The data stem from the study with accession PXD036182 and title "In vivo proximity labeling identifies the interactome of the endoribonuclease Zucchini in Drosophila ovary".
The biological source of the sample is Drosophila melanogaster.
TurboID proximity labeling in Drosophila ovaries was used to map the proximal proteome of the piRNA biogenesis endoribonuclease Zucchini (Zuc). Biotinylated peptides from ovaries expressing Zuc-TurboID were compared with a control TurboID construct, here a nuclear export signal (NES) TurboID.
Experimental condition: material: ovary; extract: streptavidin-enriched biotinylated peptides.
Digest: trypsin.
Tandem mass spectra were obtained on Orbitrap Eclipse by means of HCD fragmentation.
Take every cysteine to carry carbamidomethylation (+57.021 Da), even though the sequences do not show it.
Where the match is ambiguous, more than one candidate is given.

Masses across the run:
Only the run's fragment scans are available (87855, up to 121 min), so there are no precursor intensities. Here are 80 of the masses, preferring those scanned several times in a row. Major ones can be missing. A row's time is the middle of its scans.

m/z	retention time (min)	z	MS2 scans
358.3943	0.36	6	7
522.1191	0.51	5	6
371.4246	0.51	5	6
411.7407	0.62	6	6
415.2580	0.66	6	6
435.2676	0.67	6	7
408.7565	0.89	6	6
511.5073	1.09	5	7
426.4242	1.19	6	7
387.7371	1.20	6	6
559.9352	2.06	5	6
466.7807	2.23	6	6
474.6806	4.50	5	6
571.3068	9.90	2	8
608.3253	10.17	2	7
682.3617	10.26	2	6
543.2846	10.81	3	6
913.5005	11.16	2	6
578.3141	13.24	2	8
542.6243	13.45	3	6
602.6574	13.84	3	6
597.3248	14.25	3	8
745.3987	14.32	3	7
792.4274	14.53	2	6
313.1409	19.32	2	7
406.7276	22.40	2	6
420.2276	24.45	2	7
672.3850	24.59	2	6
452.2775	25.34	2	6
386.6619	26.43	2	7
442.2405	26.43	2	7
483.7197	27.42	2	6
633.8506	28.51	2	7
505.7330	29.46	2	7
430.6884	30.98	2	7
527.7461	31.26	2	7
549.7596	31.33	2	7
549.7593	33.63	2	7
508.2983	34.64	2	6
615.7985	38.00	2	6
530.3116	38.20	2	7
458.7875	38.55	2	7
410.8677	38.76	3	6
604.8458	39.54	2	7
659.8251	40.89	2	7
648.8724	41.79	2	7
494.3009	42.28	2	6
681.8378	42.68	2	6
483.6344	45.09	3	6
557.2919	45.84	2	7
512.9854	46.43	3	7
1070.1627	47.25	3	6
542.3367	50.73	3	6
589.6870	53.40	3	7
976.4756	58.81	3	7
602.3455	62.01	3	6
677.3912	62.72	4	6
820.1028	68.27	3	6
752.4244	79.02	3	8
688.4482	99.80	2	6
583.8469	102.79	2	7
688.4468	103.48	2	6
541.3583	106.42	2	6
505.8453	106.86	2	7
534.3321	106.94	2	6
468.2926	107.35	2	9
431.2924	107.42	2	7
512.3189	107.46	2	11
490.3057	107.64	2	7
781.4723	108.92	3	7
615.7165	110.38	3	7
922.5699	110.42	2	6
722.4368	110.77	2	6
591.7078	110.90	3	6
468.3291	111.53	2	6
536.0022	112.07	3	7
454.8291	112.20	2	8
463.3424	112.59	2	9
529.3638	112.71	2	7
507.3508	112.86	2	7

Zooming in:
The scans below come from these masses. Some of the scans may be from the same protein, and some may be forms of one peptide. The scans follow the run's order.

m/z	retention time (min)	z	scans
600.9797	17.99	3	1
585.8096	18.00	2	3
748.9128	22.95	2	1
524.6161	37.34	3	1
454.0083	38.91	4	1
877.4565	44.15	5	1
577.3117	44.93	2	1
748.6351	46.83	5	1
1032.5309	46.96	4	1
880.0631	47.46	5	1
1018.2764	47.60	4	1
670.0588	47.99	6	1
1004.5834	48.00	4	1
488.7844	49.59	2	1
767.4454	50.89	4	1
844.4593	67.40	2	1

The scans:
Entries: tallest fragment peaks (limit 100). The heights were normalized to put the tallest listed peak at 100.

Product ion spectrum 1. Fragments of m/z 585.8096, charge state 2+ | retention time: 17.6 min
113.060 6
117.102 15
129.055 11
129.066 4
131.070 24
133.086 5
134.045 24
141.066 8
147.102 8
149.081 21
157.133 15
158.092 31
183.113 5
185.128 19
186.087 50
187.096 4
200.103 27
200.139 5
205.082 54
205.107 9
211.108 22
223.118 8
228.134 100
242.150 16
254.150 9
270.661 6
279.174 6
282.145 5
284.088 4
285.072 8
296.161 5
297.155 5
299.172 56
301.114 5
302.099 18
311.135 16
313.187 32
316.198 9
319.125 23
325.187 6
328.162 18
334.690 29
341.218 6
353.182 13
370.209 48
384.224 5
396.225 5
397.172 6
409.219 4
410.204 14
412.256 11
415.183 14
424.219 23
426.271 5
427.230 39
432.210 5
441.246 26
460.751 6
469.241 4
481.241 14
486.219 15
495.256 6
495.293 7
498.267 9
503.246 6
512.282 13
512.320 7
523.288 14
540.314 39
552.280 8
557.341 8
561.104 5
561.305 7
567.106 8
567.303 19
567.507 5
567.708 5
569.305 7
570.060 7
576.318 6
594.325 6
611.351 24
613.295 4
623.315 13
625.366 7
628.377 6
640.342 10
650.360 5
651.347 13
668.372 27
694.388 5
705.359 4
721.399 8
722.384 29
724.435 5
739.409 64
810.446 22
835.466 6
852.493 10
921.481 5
Best candidate: VQAQLQALNAD
Estimated confidence: very likely, 95%
Other contenders: -
Source protein: Chorion protein S36 (Cp36, P07182)
Peak assignments:
134.05  y1
157.13  int. AL-CO
158.09  int. NA-CO
185.13  int. AL
186.09  int. NA
200.10  int. QA
200.14  a2
205.08  y2
211.11  b2-NH3
228.13  b2
242.15  int. QL
282.15  b3-NH3
299.17  b3
301.11  y3-H2O
302.10  y3-NH3
313.19  int. AQL
319.13  y3
328.16  int. QAQ
370.21  int. QLQ
409.22  b4-H2O
410.20  b4-NH3
415.18  y4-NH3
426.27  int. LQAL
427.23  b4
432.21  y4
441.25  int. QAQL
486.22  y5-NH3
503.25  y5
512.32  a5
523.29  b5-NH3
540.31  b5
613.30  y6-H2O
650.36  b6-H2O
651.35  b6-NH3
668.37  b6
721.40  b7-H2O
722.38  b7-NH3
739.41  b7
835.47  b8-NH3
852.49  b8

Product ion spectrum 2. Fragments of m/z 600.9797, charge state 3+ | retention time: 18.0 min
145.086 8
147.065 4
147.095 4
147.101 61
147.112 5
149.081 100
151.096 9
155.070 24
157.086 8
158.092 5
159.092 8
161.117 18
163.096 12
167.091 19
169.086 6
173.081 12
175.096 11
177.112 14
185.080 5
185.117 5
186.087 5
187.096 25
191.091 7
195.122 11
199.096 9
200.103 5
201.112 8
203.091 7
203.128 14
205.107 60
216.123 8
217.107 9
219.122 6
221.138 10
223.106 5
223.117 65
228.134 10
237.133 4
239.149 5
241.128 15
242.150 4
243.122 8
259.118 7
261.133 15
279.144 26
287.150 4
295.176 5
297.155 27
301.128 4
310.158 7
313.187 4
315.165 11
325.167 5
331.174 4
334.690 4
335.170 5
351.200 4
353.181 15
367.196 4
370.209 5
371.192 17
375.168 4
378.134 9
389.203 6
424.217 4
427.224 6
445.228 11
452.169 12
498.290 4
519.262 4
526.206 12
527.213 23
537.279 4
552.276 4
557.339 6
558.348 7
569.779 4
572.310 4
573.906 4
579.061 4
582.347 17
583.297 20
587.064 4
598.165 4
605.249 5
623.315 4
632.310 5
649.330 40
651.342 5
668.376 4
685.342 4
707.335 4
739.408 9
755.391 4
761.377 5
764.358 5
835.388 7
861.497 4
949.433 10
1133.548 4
Relative to scan 1, this peptide measures about 630.31 Da heavier. The peaks in common include that scan's b2, b4, b6 and b7. Moved by the same mass: that scan's y1 to 764.36 (y6 here), y2 to 835.39 (y7 here), y3 to 949.43 (y8 here), y5 to 1133.55 (y10 here).
Best candidate: VQAQLQALNADPNYQK
Estimated confidence: very likely, 90%
Other contenders: -
Source protein: Chorion protein S36 (Cp36, P07182)
Peak assignments:
147.11  y1
228.13  b2
325.17  y5++
427.22  b4
552.28  y4
632.31  y5-NH3
649.33  y5
651.34  b6-NH3
668.38  b6
739.41  b7
764.36  y6
835.39  y7
949.43  y8
1133.55  y10

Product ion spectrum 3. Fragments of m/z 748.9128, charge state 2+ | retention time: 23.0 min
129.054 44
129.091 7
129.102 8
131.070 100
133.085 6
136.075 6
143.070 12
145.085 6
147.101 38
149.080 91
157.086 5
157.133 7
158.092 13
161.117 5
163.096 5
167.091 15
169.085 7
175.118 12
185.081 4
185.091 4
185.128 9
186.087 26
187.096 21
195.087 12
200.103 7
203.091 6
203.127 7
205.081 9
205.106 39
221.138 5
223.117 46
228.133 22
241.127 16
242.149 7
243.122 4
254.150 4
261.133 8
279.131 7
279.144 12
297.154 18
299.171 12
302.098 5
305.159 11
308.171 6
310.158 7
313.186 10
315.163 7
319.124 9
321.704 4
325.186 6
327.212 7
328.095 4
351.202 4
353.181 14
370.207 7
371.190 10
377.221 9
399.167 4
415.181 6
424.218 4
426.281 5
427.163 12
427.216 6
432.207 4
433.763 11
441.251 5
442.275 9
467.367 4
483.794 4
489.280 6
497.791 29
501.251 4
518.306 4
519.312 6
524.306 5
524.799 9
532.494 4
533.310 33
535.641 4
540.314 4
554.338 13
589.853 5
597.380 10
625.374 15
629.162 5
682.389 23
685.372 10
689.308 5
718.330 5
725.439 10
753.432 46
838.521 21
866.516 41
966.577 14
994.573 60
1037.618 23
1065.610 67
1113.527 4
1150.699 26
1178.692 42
Against scan 1, the neutral mass is about 326.21 Da heavier. Recurring here: that scan's y2, y3 and y4. Shifted by that mass: that scan's b2 to 554.34 (b5 here), b3 to 625.37 (b6 here), b4 to 753.43 (b7 here), b5 to 866.52 (b8 here), b6 to 994.57 (b9 here).
Best candidate: LGRVQAQLQALNAD
Estimated confidence: near certain, 99%
Other contenders: -
Source protein: Chorion protein S36 (Cp36, P07182)
Peak assignments:
205.08  y2
299.17  int. VQA
302.10  y3-NH3
313.19  int. AQL
319.12  y3
327.21  b3
370.21  int. QLQ
377.22  b7++
415.18  y4-NH3
426.28  b4
432.21  y4
433.76  b8++
489.28  b9-NH3++
497.79  b9++
524.31  b10-H2O++
524.80  b10-NH3++
533.31  b10++
554.34  b5
589.85  b11++
597.38  a6
625.37  b6
682.39  b13++
725.44  a7
753.43  b7
838.52  a8
866.52  b8
966.58  a9
994.57  b9
1037.62  a10
1065.61  b10
1150.70  a11
1178.69  b11

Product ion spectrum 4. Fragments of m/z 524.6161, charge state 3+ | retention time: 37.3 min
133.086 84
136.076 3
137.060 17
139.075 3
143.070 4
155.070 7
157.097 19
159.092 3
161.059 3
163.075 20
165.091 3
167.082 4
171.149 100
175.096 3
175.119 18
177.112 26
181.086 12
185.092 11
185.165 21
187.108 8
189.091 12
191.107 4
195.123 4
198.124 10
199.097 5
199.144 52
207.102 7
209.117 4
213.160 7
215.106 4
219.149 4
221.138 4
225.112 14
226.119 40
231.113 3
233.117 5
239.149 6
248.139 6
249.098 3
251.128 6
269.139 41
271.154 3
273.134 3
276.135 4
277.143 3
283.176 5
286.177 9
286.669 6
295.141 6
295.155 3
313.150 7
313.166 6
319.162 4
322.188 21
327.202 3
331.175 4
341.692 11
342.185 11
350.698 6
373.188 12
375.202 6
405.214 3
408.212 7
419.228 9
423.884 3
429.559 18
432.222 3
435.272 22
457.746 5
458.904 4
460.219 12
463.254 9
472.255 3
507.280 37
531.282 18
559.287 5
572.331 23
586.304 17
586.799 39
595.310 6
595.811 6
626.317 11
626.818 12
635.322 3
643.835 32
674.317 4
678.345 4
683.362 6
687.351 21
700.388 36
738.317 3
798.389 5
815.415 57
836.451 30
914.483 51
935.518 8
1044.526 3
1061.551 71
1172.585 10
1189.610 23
Best candidate: VVSPQFVDQHLFR
Estimated confidence: near certain, 99%
Other contenders: -
Source protein: Chorion protein S36 (Cp36, P07182)
Peak assignments:
157.10  int. SP-CO
167.08  int. SP-H2O
171.15  a2
175.12  y1
185.09  int. SP
187.11  int. VS
198.12  int. PQ-CO
199.14  b2
226.12  int. PQ
248.14  int. QF-CO
276.14  int. QF
286.18  b3
286.67  y4++
295.14  int. SPQ-H2O
313.15  int. SPQ
322.19  y2
342.19  y5-NH3++
350.70  y5++
373.19  int. PQF
375.20  int. QFV
408.21  y6++
429.56  y10+++
435.27  y3
457.75  y7++
460.22  int. SPQF
472.26  int. PQFV
531.28  y8++
572.33  y4
586.30  y9-H2O++
586.80  y9-NH3++
595.31  y9++
595.81  y9++ M+1
635.32  y10-NH3++
643.84  y10++
678.35  y11-H2O++
683.36  y5-NH3
687.35  y11++
700.39  y5
798.39  y6-NH3
815.42  y6
914.48  y7
1044.53  y8-NH3
1061.55  y8
1172.59  y9-NH3
1189.61  y9

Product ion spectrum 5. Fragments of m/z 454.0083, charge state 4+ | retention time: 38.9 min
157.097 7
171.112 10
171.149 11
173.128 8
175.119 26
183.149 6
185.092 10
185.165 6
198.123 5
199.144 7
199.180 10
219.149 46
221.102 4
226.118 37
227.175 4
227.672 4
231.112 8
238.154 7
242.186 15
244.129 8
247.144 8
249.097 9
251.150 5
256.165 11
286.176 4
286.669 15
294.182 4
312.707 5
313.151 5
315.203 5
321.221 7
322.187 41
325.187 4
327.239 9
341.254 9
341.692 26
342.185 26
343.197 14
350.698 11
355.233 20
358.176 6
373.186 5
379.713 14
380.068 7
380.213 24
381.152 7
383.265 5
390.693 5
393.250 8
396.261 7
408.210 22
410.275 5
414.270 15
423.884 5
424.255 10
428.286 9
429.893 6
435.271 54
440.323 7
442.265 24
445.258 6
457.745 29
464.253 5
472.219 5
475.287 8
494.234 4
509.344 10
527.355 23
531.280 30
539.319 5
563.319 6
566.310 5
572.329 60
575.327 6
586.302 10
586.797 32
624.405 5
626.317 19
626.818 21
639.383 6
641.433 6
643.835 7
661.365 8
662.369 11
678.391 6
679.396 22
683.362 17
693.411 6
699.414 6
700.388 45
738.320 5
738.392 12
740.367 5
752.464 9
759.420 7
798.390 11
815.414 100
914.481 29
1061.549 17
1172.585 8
Relative to scan 4, this peptide measures about 241.18 Da heavier. The peaks in common include that scan's y5++, y6, y6++, y7, y7++, y8, y8++ and y10++. Shifted by that mass: scan 4's b2 to 440.32 (b4 here), b3 to 527.36 (b5 here).
Best candidate: IKVVSPQFVDQHLFR
Estimated confidence: near certain, 99%
Other contenders: -
Source protein: Chorion protein S36 (Cp36, P07182)
Peak assignments:
157.10  int. SP-CO
171.15  int. VV-CO
175.12  y1
185.09  int. SP
198.12  int. PQ-CO
199.14  int. VV
219.15  int. FV-CO
226.12  int. PQ
242.19  b2
247.14  int. FV
251.15  int. HL
286.18  int. VVS
286.67  y4++
312.71  b6++
313.15  int. SPQ
322.19  y2
327.24  int. KVV
341.25  b3
342.19  y5-NH3++
350.70  y5++
373.19  int. PQF
381.15  int. DQH
408.21  y6++
414.27  int. KVVS
435.27  y3
440.32  b4
457.75  y7++
494.23  int. DQHL
509.34  b5-H2O
527.36  b5
531.28  y8++
572.33  y4
586.30  y9-H2O++
586.80  y9-NH3++
624.41  b6
643.84  y10++
683.36  y5-NH3
700.39  y5
752.46  b7
798.39  y6-NH3
815.41  y6
914.48  y7
1061.55  y8
1172.59  y9-NH3

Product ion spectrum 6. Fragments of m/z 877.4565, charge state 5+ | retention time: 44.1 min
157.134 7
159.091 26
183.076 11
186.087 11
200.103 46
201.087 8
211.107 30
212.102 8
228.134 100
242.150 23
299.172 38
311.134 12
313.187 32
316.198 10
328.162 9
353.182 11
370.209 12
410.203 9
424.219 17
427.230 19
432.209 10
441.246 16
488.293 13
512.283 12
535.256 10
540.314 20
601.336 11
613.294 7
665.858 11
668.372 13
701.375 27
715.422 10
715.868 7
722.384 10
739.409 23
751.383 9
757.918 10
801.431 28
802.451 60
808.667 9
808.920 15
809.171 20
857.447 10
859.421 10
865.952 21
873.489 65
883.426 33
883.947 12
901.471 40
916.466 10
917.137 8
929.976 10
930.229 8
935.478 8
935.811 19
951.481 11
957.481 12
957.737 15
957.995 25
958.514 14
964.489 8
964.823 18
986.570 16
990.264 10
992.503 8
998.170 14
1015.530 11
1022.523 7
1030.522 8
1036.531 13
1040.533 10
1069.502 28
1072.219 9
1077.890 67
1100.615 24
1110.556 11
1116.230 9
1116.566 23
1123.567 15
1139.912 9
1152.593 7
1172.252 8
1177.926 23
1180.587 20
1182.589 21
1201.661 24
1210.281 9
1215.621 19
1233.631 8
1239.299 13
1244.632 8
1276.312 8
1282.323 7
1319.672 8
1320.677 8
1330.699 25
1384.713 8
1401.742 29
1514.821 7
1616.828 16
Relative to scan 2, the neutral mass is about 2582.33 Da heavier. Recurring here: scan 2's b2, b4, b6 and b7.
Best candidate: VQAQLQALNADPNYQKLKNSEDIAESLAETNLASNIRQGK
Estimated confidence: near certain, 99%
Other contenders: -
Source protein: Chorion protein S36 (Cp36, P07182)
Peak assignments:
183.08  int. AE-H2O
186.09  int. NA
200.10  int. QA
201.09  int. AE
211.11  b2-NH3
212.10  int. PN
228.13  b2
242.15  int. QL
299.17  b3
313.19  int. AQL
328.16  int. QAQ
370.21  int. QLQ
410.20  b4-NH3
427.23  b4
441.25  int. QAQL
488.29  y4
540.31  b5
601.34  y11++
665.86  y12++
668.37  b6
701.38  y13++
715.42  y6
722.38  b7-NH3
739.41  b7
757.92  y14++
801.43  y15++
802.45  y7
857.45  y16-NH3++
865.95  y16++
873.49  y8
901.47  y17++
986.57  y9
1015.53  y19++
1077.89  y29+++
1100.62  y10
1116.23  y30+++
1116.57  y30+++ M+1
1123.57  y21++
1139.91  y31+++
1152.59  b11
1177.93  y32+++
1180.59  y22++
1201.66  y11
1215.62  y33+++
1239.30  y34+++
1244.63  y23++
1319.67  y36+++
1330.70  y12
1384.71  y13-NH3
1401.74  y13
1514.82  y14

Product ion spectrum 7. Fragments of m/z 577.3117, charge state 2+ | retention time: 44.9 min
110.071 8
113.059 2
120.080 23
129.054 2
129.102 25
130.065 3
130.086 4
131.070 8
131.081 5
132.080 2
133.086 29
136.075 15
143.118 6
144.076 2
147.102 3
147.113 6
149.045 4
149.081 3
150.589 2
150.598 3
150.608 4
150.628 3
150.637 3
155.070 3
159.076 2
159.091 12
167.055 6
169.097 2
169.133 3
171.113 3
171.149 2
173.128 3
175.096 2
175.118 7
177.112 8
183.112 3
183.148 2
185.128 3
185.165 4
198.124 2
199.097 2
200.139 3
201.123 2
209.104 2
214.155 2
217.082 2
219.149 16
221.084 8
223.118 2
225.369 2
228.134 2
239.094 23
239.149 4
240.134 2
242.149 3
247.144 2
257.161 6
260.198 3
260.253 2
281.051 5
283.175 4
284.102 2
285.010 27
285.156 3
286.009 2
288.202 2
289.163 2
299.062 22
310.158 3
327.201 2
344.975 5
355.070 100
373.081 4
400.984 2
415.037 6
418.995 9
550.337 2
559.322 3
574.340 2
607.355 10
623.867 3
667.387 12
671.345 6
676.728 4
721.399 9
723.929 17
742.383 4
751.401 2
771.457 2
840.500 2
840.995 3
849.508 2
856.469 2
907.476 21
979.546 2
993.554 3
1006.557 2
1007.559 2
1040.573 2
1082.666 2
Best candidate: FVWNGYVLR
Estimated confidence: near certain, 99%
Other contenders: -
Source protein: Phosphatidylinositol-3-phosphatase SAC1 (Sac1, Q9W0I6)
Peak assignments:
120.08  F immonium
136.08  Y immonium
159.09  W immonium
175.12  y1
219.15  a2
247.14  b2
288.20  y2
550.34  y4
607.36  y5
721.40  y6
907.48  y7

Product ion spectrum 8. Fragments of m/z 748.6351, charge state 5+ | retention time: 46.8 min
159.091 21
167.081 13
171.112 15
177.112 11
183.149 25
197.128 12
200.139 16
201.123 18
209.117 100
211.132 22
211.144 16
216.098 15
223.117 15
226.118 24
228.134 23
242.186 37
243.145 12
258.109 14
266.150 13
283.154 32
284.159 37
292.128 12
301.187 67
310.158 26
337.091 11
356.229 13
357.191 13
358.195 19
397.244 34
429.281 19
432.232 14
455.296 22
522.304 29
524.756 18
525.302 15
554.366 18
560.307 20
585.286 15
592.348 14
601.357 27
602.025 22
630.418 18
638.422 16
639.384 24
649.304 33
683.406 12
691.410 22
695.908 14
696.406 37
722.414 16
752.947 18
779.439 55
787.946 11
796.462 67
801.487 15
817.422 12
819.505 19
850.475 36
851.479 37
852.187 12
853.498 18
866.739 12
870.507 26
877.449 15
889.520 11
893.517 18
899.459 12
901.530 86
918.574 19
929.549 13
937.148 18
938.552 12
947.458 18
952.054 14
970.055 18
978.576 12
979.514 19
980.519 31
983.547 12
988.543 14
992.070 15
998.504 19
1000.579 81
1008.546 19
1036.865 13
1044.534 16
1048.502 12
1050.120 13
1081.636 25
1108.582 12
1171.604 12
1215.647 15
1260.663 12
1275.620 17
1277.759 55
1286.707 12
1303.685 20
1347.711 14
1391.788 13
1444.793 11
Best candidate: IKPSVIYQQEVINKVPTPLSLNPVYVKVYKPGK
Estimated confidence: near certain, 99%
Other contenders: -
Source protein: Chorion protein S36 (Cp36, P07182)
Peak assignments:
242.19  b2
284.16  y3-NH3
301.19  y3
356.23  int. INK
397.24  int. PSVI
429.28  y4
455.30  int. VINK
525.30  int. PLSLN
560.31  int. PSVIY
592.35  y5
601.36  y16+++
638.42  b6
639.38  y11++
691.41  y6
696.41  y12++
752.95  y13++
787.95  y14-NH3++
796.46  y14++
801.49  b7
819.51  y7
870.51  b15++
901.53  y16++
918.57  y8
929.55  b8
952.05  y17++
992.07  y18-NH3++
1000.58  y18++
1050.12  y19++
1081.64  y9
1277.76  y11
1391.79  y12

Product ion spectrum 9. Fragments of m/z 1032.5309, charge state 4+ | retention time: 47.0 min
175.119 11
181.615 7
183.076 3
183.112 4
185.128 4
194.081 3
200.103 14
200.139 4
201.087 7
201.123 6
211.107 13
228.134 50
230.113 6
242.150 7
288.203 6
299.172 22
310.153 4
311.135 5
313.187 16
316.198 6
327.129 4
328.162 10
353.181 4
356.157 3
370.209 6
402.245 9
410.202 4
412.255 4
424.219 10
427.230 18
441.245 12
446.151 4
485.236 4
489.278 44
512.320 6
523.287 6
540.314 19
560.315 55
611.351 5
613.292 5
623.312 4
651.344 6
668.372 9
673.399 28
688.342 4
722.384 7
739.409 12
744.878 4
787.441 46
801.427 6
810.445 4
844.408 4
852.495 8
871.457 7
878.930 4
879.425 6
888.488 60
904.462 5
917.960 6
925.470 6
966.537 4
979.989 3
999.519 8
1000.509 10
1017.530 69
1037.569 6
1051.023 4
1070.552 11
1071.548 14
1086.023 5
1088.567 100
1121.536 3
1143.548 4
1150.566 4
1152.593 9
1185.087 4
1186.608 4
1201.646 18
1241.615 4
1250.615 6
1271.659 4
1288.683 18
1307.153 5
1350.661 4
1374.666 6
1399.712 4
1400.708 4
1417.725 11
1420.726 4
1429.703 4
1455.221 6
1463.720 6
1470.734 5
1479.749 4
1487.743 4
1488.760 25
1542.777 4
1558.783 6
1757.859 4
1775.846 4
Best candidate: no reliable match

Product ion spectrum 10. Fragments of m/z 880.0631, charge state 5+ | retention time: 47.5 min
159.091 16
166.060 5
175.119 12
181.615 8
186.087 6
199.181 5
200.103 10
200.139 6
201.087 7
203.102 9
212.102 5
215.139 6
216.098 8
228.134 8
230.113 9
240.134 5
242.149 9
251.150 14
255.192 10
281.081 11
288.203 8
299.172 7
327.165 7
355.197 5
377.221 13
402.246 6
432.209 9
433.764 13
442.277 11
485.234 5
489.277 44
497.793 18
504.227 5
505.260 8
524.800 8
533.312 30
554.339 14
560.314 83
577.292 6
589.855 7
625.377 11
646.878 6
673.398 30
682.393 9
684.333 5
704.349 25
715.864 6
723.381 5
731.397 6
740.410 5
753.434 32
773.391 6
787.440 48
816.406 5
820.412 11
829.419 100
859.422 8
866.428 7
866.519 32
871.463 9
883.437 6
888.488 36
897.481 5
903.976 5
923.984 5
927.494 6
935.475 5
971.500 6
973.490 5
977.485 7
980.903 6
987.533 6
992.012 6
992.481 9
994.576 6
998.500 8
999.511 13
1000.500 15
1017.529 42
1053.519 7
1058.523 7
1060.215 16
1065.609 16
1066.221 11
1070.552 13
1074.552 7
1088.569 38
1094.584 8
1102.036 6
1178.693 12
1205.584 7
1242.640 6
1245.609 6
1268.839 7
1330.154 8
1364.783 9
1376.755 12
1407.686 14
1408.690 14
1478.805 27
Relative to scan 3, this peptide measures about 2899.47 Da heavier. Shared peaks include scan 3's b8++, b9, b9++, b10, b10++, b11, b11++ and b13++.
Best candidate: LGRVQAQLQALNADPNYQKLKNSEDIAESLAETNLASNIR
Estimated confidence: near certain, 99%
Other contenders: -
Source protein: Chorion protein S36 (Cp36, P07182)
Peak assignments:
175.12  y1
186.09  int. NA
200.10  int. QA
200.14  int. VQ-CO
201.09  int. AE
212.10  int. PN
216.10  int. TN
228.13  int. VQ
242.15  int. QL
288.20  y2
299.17  int. VQA
377.22  b7++
402.25  y3
433.76  b8++
489.28  y4
497.79  b9++
524.80  b10-NH3++
533.31  b10++
554.34  b5
560.31  y5
589.86  b11++
625.38  b6
646.88  b12++
673.40  y6
682.39  b13++
731.40  b14-NH3++
753.43  b7
787.44  y7
866.52  b8
871.46  y8-NH3
888.49  y8
973.49  y26+++
994.58  b9
1000.50  y9-NH3
1017.53  y9
1065.61  b10
1070.55  y10-H2O
1088.57  y10
1178.69  b11
1478.81  b14

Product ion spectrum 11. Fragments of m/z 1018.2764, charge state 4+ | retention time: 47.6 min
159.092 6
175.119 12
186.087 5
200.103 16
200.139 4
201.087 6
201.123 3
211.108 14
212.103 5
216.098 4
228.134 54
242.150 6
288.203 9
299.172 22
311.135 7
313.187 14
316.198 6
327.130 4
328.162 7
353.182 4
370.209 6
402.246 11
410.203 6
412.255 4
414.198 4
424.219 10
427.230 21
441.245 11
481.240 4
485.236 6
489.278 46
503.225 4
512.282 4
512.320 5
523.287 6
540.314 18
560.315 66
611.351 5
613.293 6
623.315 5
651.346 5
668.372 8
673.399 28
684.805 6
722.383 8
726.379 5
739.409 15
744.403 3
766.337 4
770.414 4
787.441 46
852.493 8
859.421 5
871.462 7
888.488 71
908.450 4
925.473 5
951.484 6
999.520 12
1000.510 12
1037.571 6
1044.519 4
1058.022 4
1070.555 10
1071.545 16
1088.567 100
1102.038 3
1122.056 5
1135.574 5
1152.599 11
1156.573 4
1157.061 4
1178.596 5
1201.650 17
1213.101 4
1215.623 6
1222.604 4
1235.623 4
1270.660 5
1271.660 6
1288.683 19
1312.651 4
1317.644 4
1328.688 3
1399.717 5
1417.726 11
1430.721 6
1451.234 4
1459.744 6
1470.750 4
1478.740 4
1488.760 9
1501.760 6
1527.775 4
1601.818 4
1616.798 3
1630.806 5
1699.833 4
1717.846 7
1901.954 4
Relative to scan 6, this peptide measures about 313.17 Da lighter. The peaks in common include that scan's b2, b3, b4, b5, b6, b7 and b11. Moved by the same mass: scan 6's y4 to 175.12 (y1 here), y6 to 402.25 (y3 here), y7 to 489.28 (y4 here), y8 to 560.32 (y5 here), y9 to 673.40 (y6 here).
Best candidate: VQAQLQALNADPNYQKLKNSEDIAESLAETNLASNIR
Estimated confidence: near certain, 99%
Other contenders: -
Source protein: Chorion protein S36 (Cp36, P07182)
Peak assignments:
175.12  y1
186.09  int. NA
200.10  int. QA
200.14  a2
201.09  int. AE
201.12  int. SL
211.11  b2-NH3
212.10  int. PN
216.10  int. TN
228.13  b2
242.15  int. QL
288.20  y2
299.17  b3
313.19  int. AQL
327.13  int. DPN
328.16  int. QAQ
370.21  int. QLQ
402.25  y3
410.20  b4-NH3
414.20  int. LNAD
427.23  b4
441.25  int. QAQL
489.28  y4
503.23  int. PNYQ
512.32  a5
523.29  b5-NH3
540.31  b5
560.32  y5
651.35  b6-NH3
668.37  b6
673.40  y6
722.38  b7-NH3
739.41  b7
744.40  int. PNYQKL
770.41  y7-NH3
787.44  y7
852.49  b8
871.46  y8-NH3
888.49  y8
999.52  y9-H2O
1000.51  y9-NH3
1037.57  b10
1070.56  y10-H2O
1071.55  y10-NH3
1088.57  y10
1135.57  b11-NH3
1152.60  b11
1201.65  y11
1271.66  y12-NH3
1288.68  y12
1399.72  y13-H2O
1417.73  y13
1451.23  y26-NH3++
1459.74  y26++
1470.75  y14-H2O
1488.76  y14
1699.83  y16-NH3

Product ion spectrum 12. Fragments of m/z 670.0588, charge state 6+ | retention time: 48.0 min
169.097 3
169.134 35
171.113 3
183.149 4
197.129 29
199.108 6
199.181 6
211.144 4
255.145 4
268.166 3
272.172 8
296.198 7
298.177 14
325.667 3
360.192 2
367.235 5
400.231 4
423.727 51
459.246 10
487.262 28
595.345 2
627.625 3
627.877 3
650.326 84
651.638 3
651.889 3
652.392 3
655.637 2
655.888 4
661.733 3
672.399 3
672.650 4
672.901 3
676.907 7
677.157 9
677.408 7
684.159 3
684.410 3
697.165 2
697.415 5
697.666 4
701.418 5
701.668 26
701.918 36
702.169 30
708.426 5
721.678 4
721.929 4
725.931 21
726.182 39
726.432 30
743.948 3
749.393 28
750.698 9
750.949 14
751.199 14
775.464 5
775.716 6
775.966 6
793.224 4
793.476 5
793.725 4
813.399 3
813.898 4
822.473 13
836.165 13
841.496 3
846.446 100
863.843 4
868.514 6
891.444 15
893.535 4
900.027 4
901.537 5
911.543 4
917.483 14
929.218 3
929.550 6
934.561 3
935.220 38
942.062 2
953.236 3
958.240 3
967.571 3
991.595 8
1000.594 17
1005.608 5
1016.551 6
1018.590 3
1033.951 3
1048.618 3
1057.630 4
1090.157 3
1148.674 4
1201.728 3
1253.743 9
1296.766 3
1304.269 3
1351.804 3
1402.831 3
Best candidate: VPTPLSLNPVYVKVYKPGKKIEAPLAPVVAPVYSQPR
Estimated confidence: near certain, 99%
Other contenders: -
Source protein: Chorion protein S36 (Cp36, P07182)
Peak assignments:
169.10  int. AP
169.13  a2
171.11  int. VA
183.15  int. PL-CO
197.13  b2
199.11  int. PT
211.14  int. PL
255.15  y2-NH3
268.17  int. APV
272.17  y2
296.20  int. PVV
298.18  b3
325.67  y5++
360.19  int. PVY
367.24  int. APVV
400.23  y3
423.73  y7++
459.25  y8++
487.26  y4
595.35  b6
650.33  y5
708.43  b7
749.39  y6
822.47  b8
841.50  b23+++
846.45  y7
900.03  b16++
911.54  b25+++
917.48  y8
935.22  b26+++
967.57  b27+++
1000.59  b28+++
1016.55  y9
1018.59  b10

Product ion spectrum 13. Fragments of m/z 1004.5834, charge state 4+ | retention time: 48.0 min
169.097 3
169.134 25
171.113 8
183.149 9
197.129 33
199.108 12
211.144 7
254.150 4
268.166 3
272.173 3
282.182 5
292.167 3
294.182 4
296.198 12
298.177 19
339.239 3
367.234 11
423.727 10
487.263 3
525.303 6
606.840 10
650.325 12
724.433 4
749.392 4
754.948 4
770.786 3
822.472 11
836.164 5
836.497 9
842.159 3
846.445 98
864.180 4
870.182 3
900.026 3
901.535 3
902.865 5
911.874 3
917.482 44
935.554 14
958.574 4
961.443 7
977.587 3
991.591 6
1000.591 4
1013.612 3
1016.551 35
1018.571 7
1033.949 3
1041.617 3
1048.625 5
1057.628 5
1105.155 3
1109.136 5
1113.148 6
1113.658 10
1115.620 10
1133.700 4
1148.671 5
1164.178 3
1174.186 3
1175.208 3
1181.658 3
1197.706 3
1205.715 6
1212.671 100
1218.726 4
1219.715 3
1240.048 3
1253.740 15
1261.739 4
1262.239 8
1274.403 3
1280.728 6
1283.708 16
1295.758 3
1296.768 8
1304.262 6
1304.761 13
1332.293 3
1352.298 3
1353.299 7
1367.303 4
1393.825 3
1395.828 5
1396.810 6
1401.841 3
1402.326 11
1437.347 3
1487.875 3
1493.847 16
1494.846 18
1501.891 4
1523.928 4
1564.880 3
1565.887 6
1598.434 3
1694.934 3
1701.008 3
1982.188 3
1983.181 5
Same neutral mass as scan 12, in a different charge state and at about the same time. Shared peaks include that scan's y2, y4, y5, y6, y7, y7++, y8 and y9.
Best candidate: VPTPLSLNPVYVKVYKPGKKIEAPLAPVVAPVYSQPR
Estimated confidence: near certain, 99%
Other contenders: -
Source protein: Chorion protein S36 (Cp36, P07182)
Peak assignments:
169.10  int. AP
169.13  a2
171.11  int. VA
183.15  int. PL-CO
197.13  b2
199.11  int. PT
211.14  int. PL
268.17  int. APV
272.17  y2
282.18  int. APL
292.17  int. YK
296.20  int. PVV
298.18  b3
367.23  int. APVV
423.73  y7++
487.26  y4
525.30  int. PLSLN
606.84  y11++
650.33  y5
749.39  y6
822.47  b8
846.45  y7
900.03  b16++
917.48  y8
1000.59  b28+++
1016.55  y9
1105.16  b20++
1109.14  y21++
1115.62  y10
1164.18  y22-H2O++
1181.66  b11
1212.67  y11
1240.05  y34+++
1261.74  b23++
1262.24  b23++ M+1
1280.73  b12
1283.71  y12
1304.26  y24++
1304.76  y24++ M+1
1393.83  b26-NH3++
1402.33  b26++
1493.85  y14
1494.85  y14 M+1
1564.88  y15
1565.89  y15 M+1

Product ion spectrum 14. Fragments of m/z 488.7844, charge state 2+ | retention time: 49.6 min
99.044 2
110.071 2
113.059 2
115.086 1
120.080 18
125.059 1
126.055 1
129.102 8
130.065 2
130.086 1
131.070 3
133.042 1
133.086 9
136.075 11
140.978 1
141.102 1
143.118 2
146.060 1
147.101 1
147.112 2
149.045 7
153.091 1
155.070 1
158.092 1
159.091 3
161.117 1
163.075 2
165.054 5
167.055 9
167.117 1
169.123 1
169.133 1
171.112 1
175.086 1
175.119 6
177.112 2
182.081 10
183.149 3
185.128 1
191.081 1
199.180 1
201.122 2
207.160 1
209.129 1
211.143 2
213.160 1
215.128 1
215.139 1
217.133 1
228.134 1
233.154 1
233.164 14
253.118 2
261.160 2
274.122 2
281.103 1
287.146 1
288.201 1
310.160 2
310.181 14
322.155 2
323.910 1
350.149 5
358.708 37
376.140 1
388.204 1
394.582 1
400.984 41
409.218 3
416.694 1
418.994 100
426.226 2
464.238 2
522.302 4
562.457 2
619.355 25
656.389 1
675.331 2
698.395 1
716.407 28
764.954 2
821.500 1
Best candidate: LFPPISFR
Estimated confidence: likely, 75%
Other contenders: -
Source protein: Phosphatidylinositol-3-phosphatase SAC1 (Sac1, Q9W0I6), if the peptide is right
Peak assignments:
120.08  F immonium
158.09  y1-NH3
175.12  y1
233.16  a2
261.16  b2
310.18  y5++
358.71  y6++
409.22  y3
522.30  y4
619.36  y5
698.40  y6-H2O
716.41  y6

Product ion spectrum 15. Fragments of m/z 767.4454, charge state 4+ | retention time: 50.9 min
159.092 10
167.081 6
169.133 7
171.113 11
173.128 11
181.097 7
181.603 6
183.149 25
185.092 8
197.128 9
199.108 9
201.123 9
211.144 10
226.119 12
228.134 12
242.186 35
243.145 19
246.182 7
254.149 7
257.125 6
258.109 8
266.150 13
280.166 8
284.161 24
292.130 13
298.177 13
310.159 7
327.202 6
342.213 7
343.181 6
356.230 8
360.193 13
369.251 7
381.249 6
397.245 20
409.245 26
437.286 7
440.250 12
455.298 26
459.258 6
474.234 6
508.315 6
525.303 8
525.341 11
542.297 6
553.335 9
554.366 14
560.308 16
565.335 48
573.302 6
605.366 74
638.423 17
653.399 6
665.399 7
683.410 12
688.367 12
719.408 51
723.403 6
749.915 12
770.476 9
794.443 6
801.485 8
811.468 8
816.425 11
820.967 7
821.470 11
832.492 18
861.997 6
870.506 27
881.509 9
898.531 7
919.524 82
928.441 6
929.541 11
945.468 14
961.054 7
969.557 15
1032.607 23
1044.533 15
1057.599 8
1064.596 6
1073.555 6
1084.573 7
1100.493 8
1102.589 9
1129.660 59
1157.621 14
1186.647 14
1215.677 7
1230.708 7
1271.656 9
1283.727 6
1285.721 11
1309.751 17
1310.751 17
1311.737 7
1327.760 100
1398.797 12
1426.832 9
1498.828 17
Relative to scan 8, the neutral mass is about 672.39 Da lighter. The peaks in common include that scan's b2, b6, b7, b8 and b15++. Shifted by that mass, divided by the ion's charge: that scan's y8 to 246.18 (y2 here), y9 to 409.25 (y3 here), y11 to 605.37 (y5 here), y12 to 719.41 (y6 here), y16++ to 565.34 (y10++ here).
Best candidate: IKPSVIYQQEVINKVPTPLSLNPVYVK
Estimated confidence: near certain, 99%
Other contenders: -
Source protein: Chorion protein S36 (Cp36, P07182)
Peak assignments:
167.08  int. PS-H2O
169.13  int. VP-CO
171.11  int. PT-CO
173.13  int. LS-CO
181.10  int. PT-H2O
183.15  int. PL-CO
185.09  int. PS
197.13  int. VP
199.11  int. PT
201.12  int. LS
211.14  int. PL
228.13  int. IN
242.19  b2
243.15  int. NK
246.18  y2
257.13  int. QQ
258.11  int. QE
266.15  int. PSV-H2O
280.17  int. VPT-H2O
284.16  int. PSV
292.13  int. YQ
298.18  int. VPT
327.20  int. VIN
342.21  int. NKV
356.23  int. INK
360.19  int. PVY
397.25  int. PSVI
409.25  y3
455.30  int. VINK
459.26  int. PVYV
474.23  int. NPVY
508.32  y4
525.30  int. PLSLN
525.34  b5
560.31  int. PSVIY
565.34  y10++
605.37  y5
638.42  b6
688.37  int. PSVIYQ
719.41  y6
801.49  b7
820.97  b14++
821.47  b22+++
832.49  y7
862.00  b15-NH3++
870.51  b15++
919.52  y8
929.54  b8
969.56  b17++
1032.61  y9
1057.60  b9
1129.66  y10
1186.65  b10
1230.71  y11
1285.72  b11
1309.75  y12-H2O
1310.75  y12-H2O M+1
1327.76  y12
1398.80  b12
1426.83  y13

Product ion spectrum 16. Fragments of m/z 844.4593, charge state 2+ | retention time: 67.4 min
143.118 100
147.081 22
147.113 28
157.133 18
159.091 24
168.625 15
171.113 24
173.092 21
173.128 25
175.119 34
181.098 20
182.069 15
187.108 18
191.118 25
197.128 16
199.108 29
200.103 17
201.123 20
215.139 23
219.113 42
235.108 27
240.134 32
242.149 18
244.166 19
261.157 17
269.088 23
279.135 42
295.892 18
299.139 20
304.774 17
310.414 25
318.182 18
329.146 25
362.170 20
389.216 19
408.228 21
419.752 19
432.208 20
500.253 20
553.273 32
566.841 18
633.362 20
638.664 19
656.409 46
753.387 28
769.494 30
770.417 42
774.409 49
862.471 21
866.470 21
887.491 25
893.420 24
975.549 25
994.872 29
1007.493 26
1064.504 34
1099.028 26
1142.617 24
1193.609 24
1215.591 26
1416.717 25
Best candidate: IGGSGGGGGLLGGLGGLFGGK
Estimated confidence: very likely, 90%
Other contenders: -
Source protein: LD17368p (Osi6, Q9XZ15)
Peak assignments:
143.12  a2
147.11  y1
171.11  b2
187.11  y2-NH3
261.16  y3
408.23  y4
862.47  y10
975.55  y11

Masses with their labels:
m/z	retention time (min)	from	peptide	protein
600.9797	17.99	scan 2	VQAQLQALNADPNYQK	Cp36
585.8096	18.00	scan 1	VQAQLQALNAD	Cp36
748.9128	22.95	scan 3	LGRVQAQLQALNAD	Cp36
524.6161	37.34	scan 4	VVSPQFVDQHLFR	Cp36
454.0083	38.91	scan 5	IKVVSPQFVDQHLFR	Cp36
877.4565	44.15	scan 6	VQAQLQALNADPNYQKLKNSEDIAESLAETNLASNIRQGK	Cp36
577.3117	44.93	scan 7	FVWNGYVLR	Sac1
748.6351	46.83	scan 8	IKPSVIYQQEVINKVPTPLSLNPVYVKVYKPGK	Cp36
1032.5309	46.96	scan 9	unknown	-
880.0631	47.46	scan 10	LGRVQAQLQALNADPNYQKLKNSEDIAESLAETNLASNIR	Cp36
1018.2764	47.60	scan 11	VQAQLQALNADPNYQKLKNSEDIAESLAETNLASNIR	Cp36
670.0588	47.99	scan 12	VPTPLSLNPVYVKVYKPGKKIEAPLAPVVAPVYSQPR	Cp36
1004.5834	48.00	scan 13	VPTPLSLNPVYVKVYKPGKKIEAPLAPVVAPVYSQPR	Cp36
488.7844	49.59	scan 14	LFPPISFR (uncertain)	Sac1, if the peptide is right
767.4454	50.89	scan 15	IKPSVIYQQEVINKVPTPLSLNPVYVK	Cp36
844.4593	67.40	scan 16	IGGSGGGGGLLGGLGGLFGGK	Osi6

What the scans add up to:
- Scans 1, 2, 3, 4, 5, 6, 8, 10, 11, 12, 13 and 15: 11 peptides of Chorion protein S36 (Cp36, P07182). These scans cover residues 79-136 and 187-237 of its 284 residues.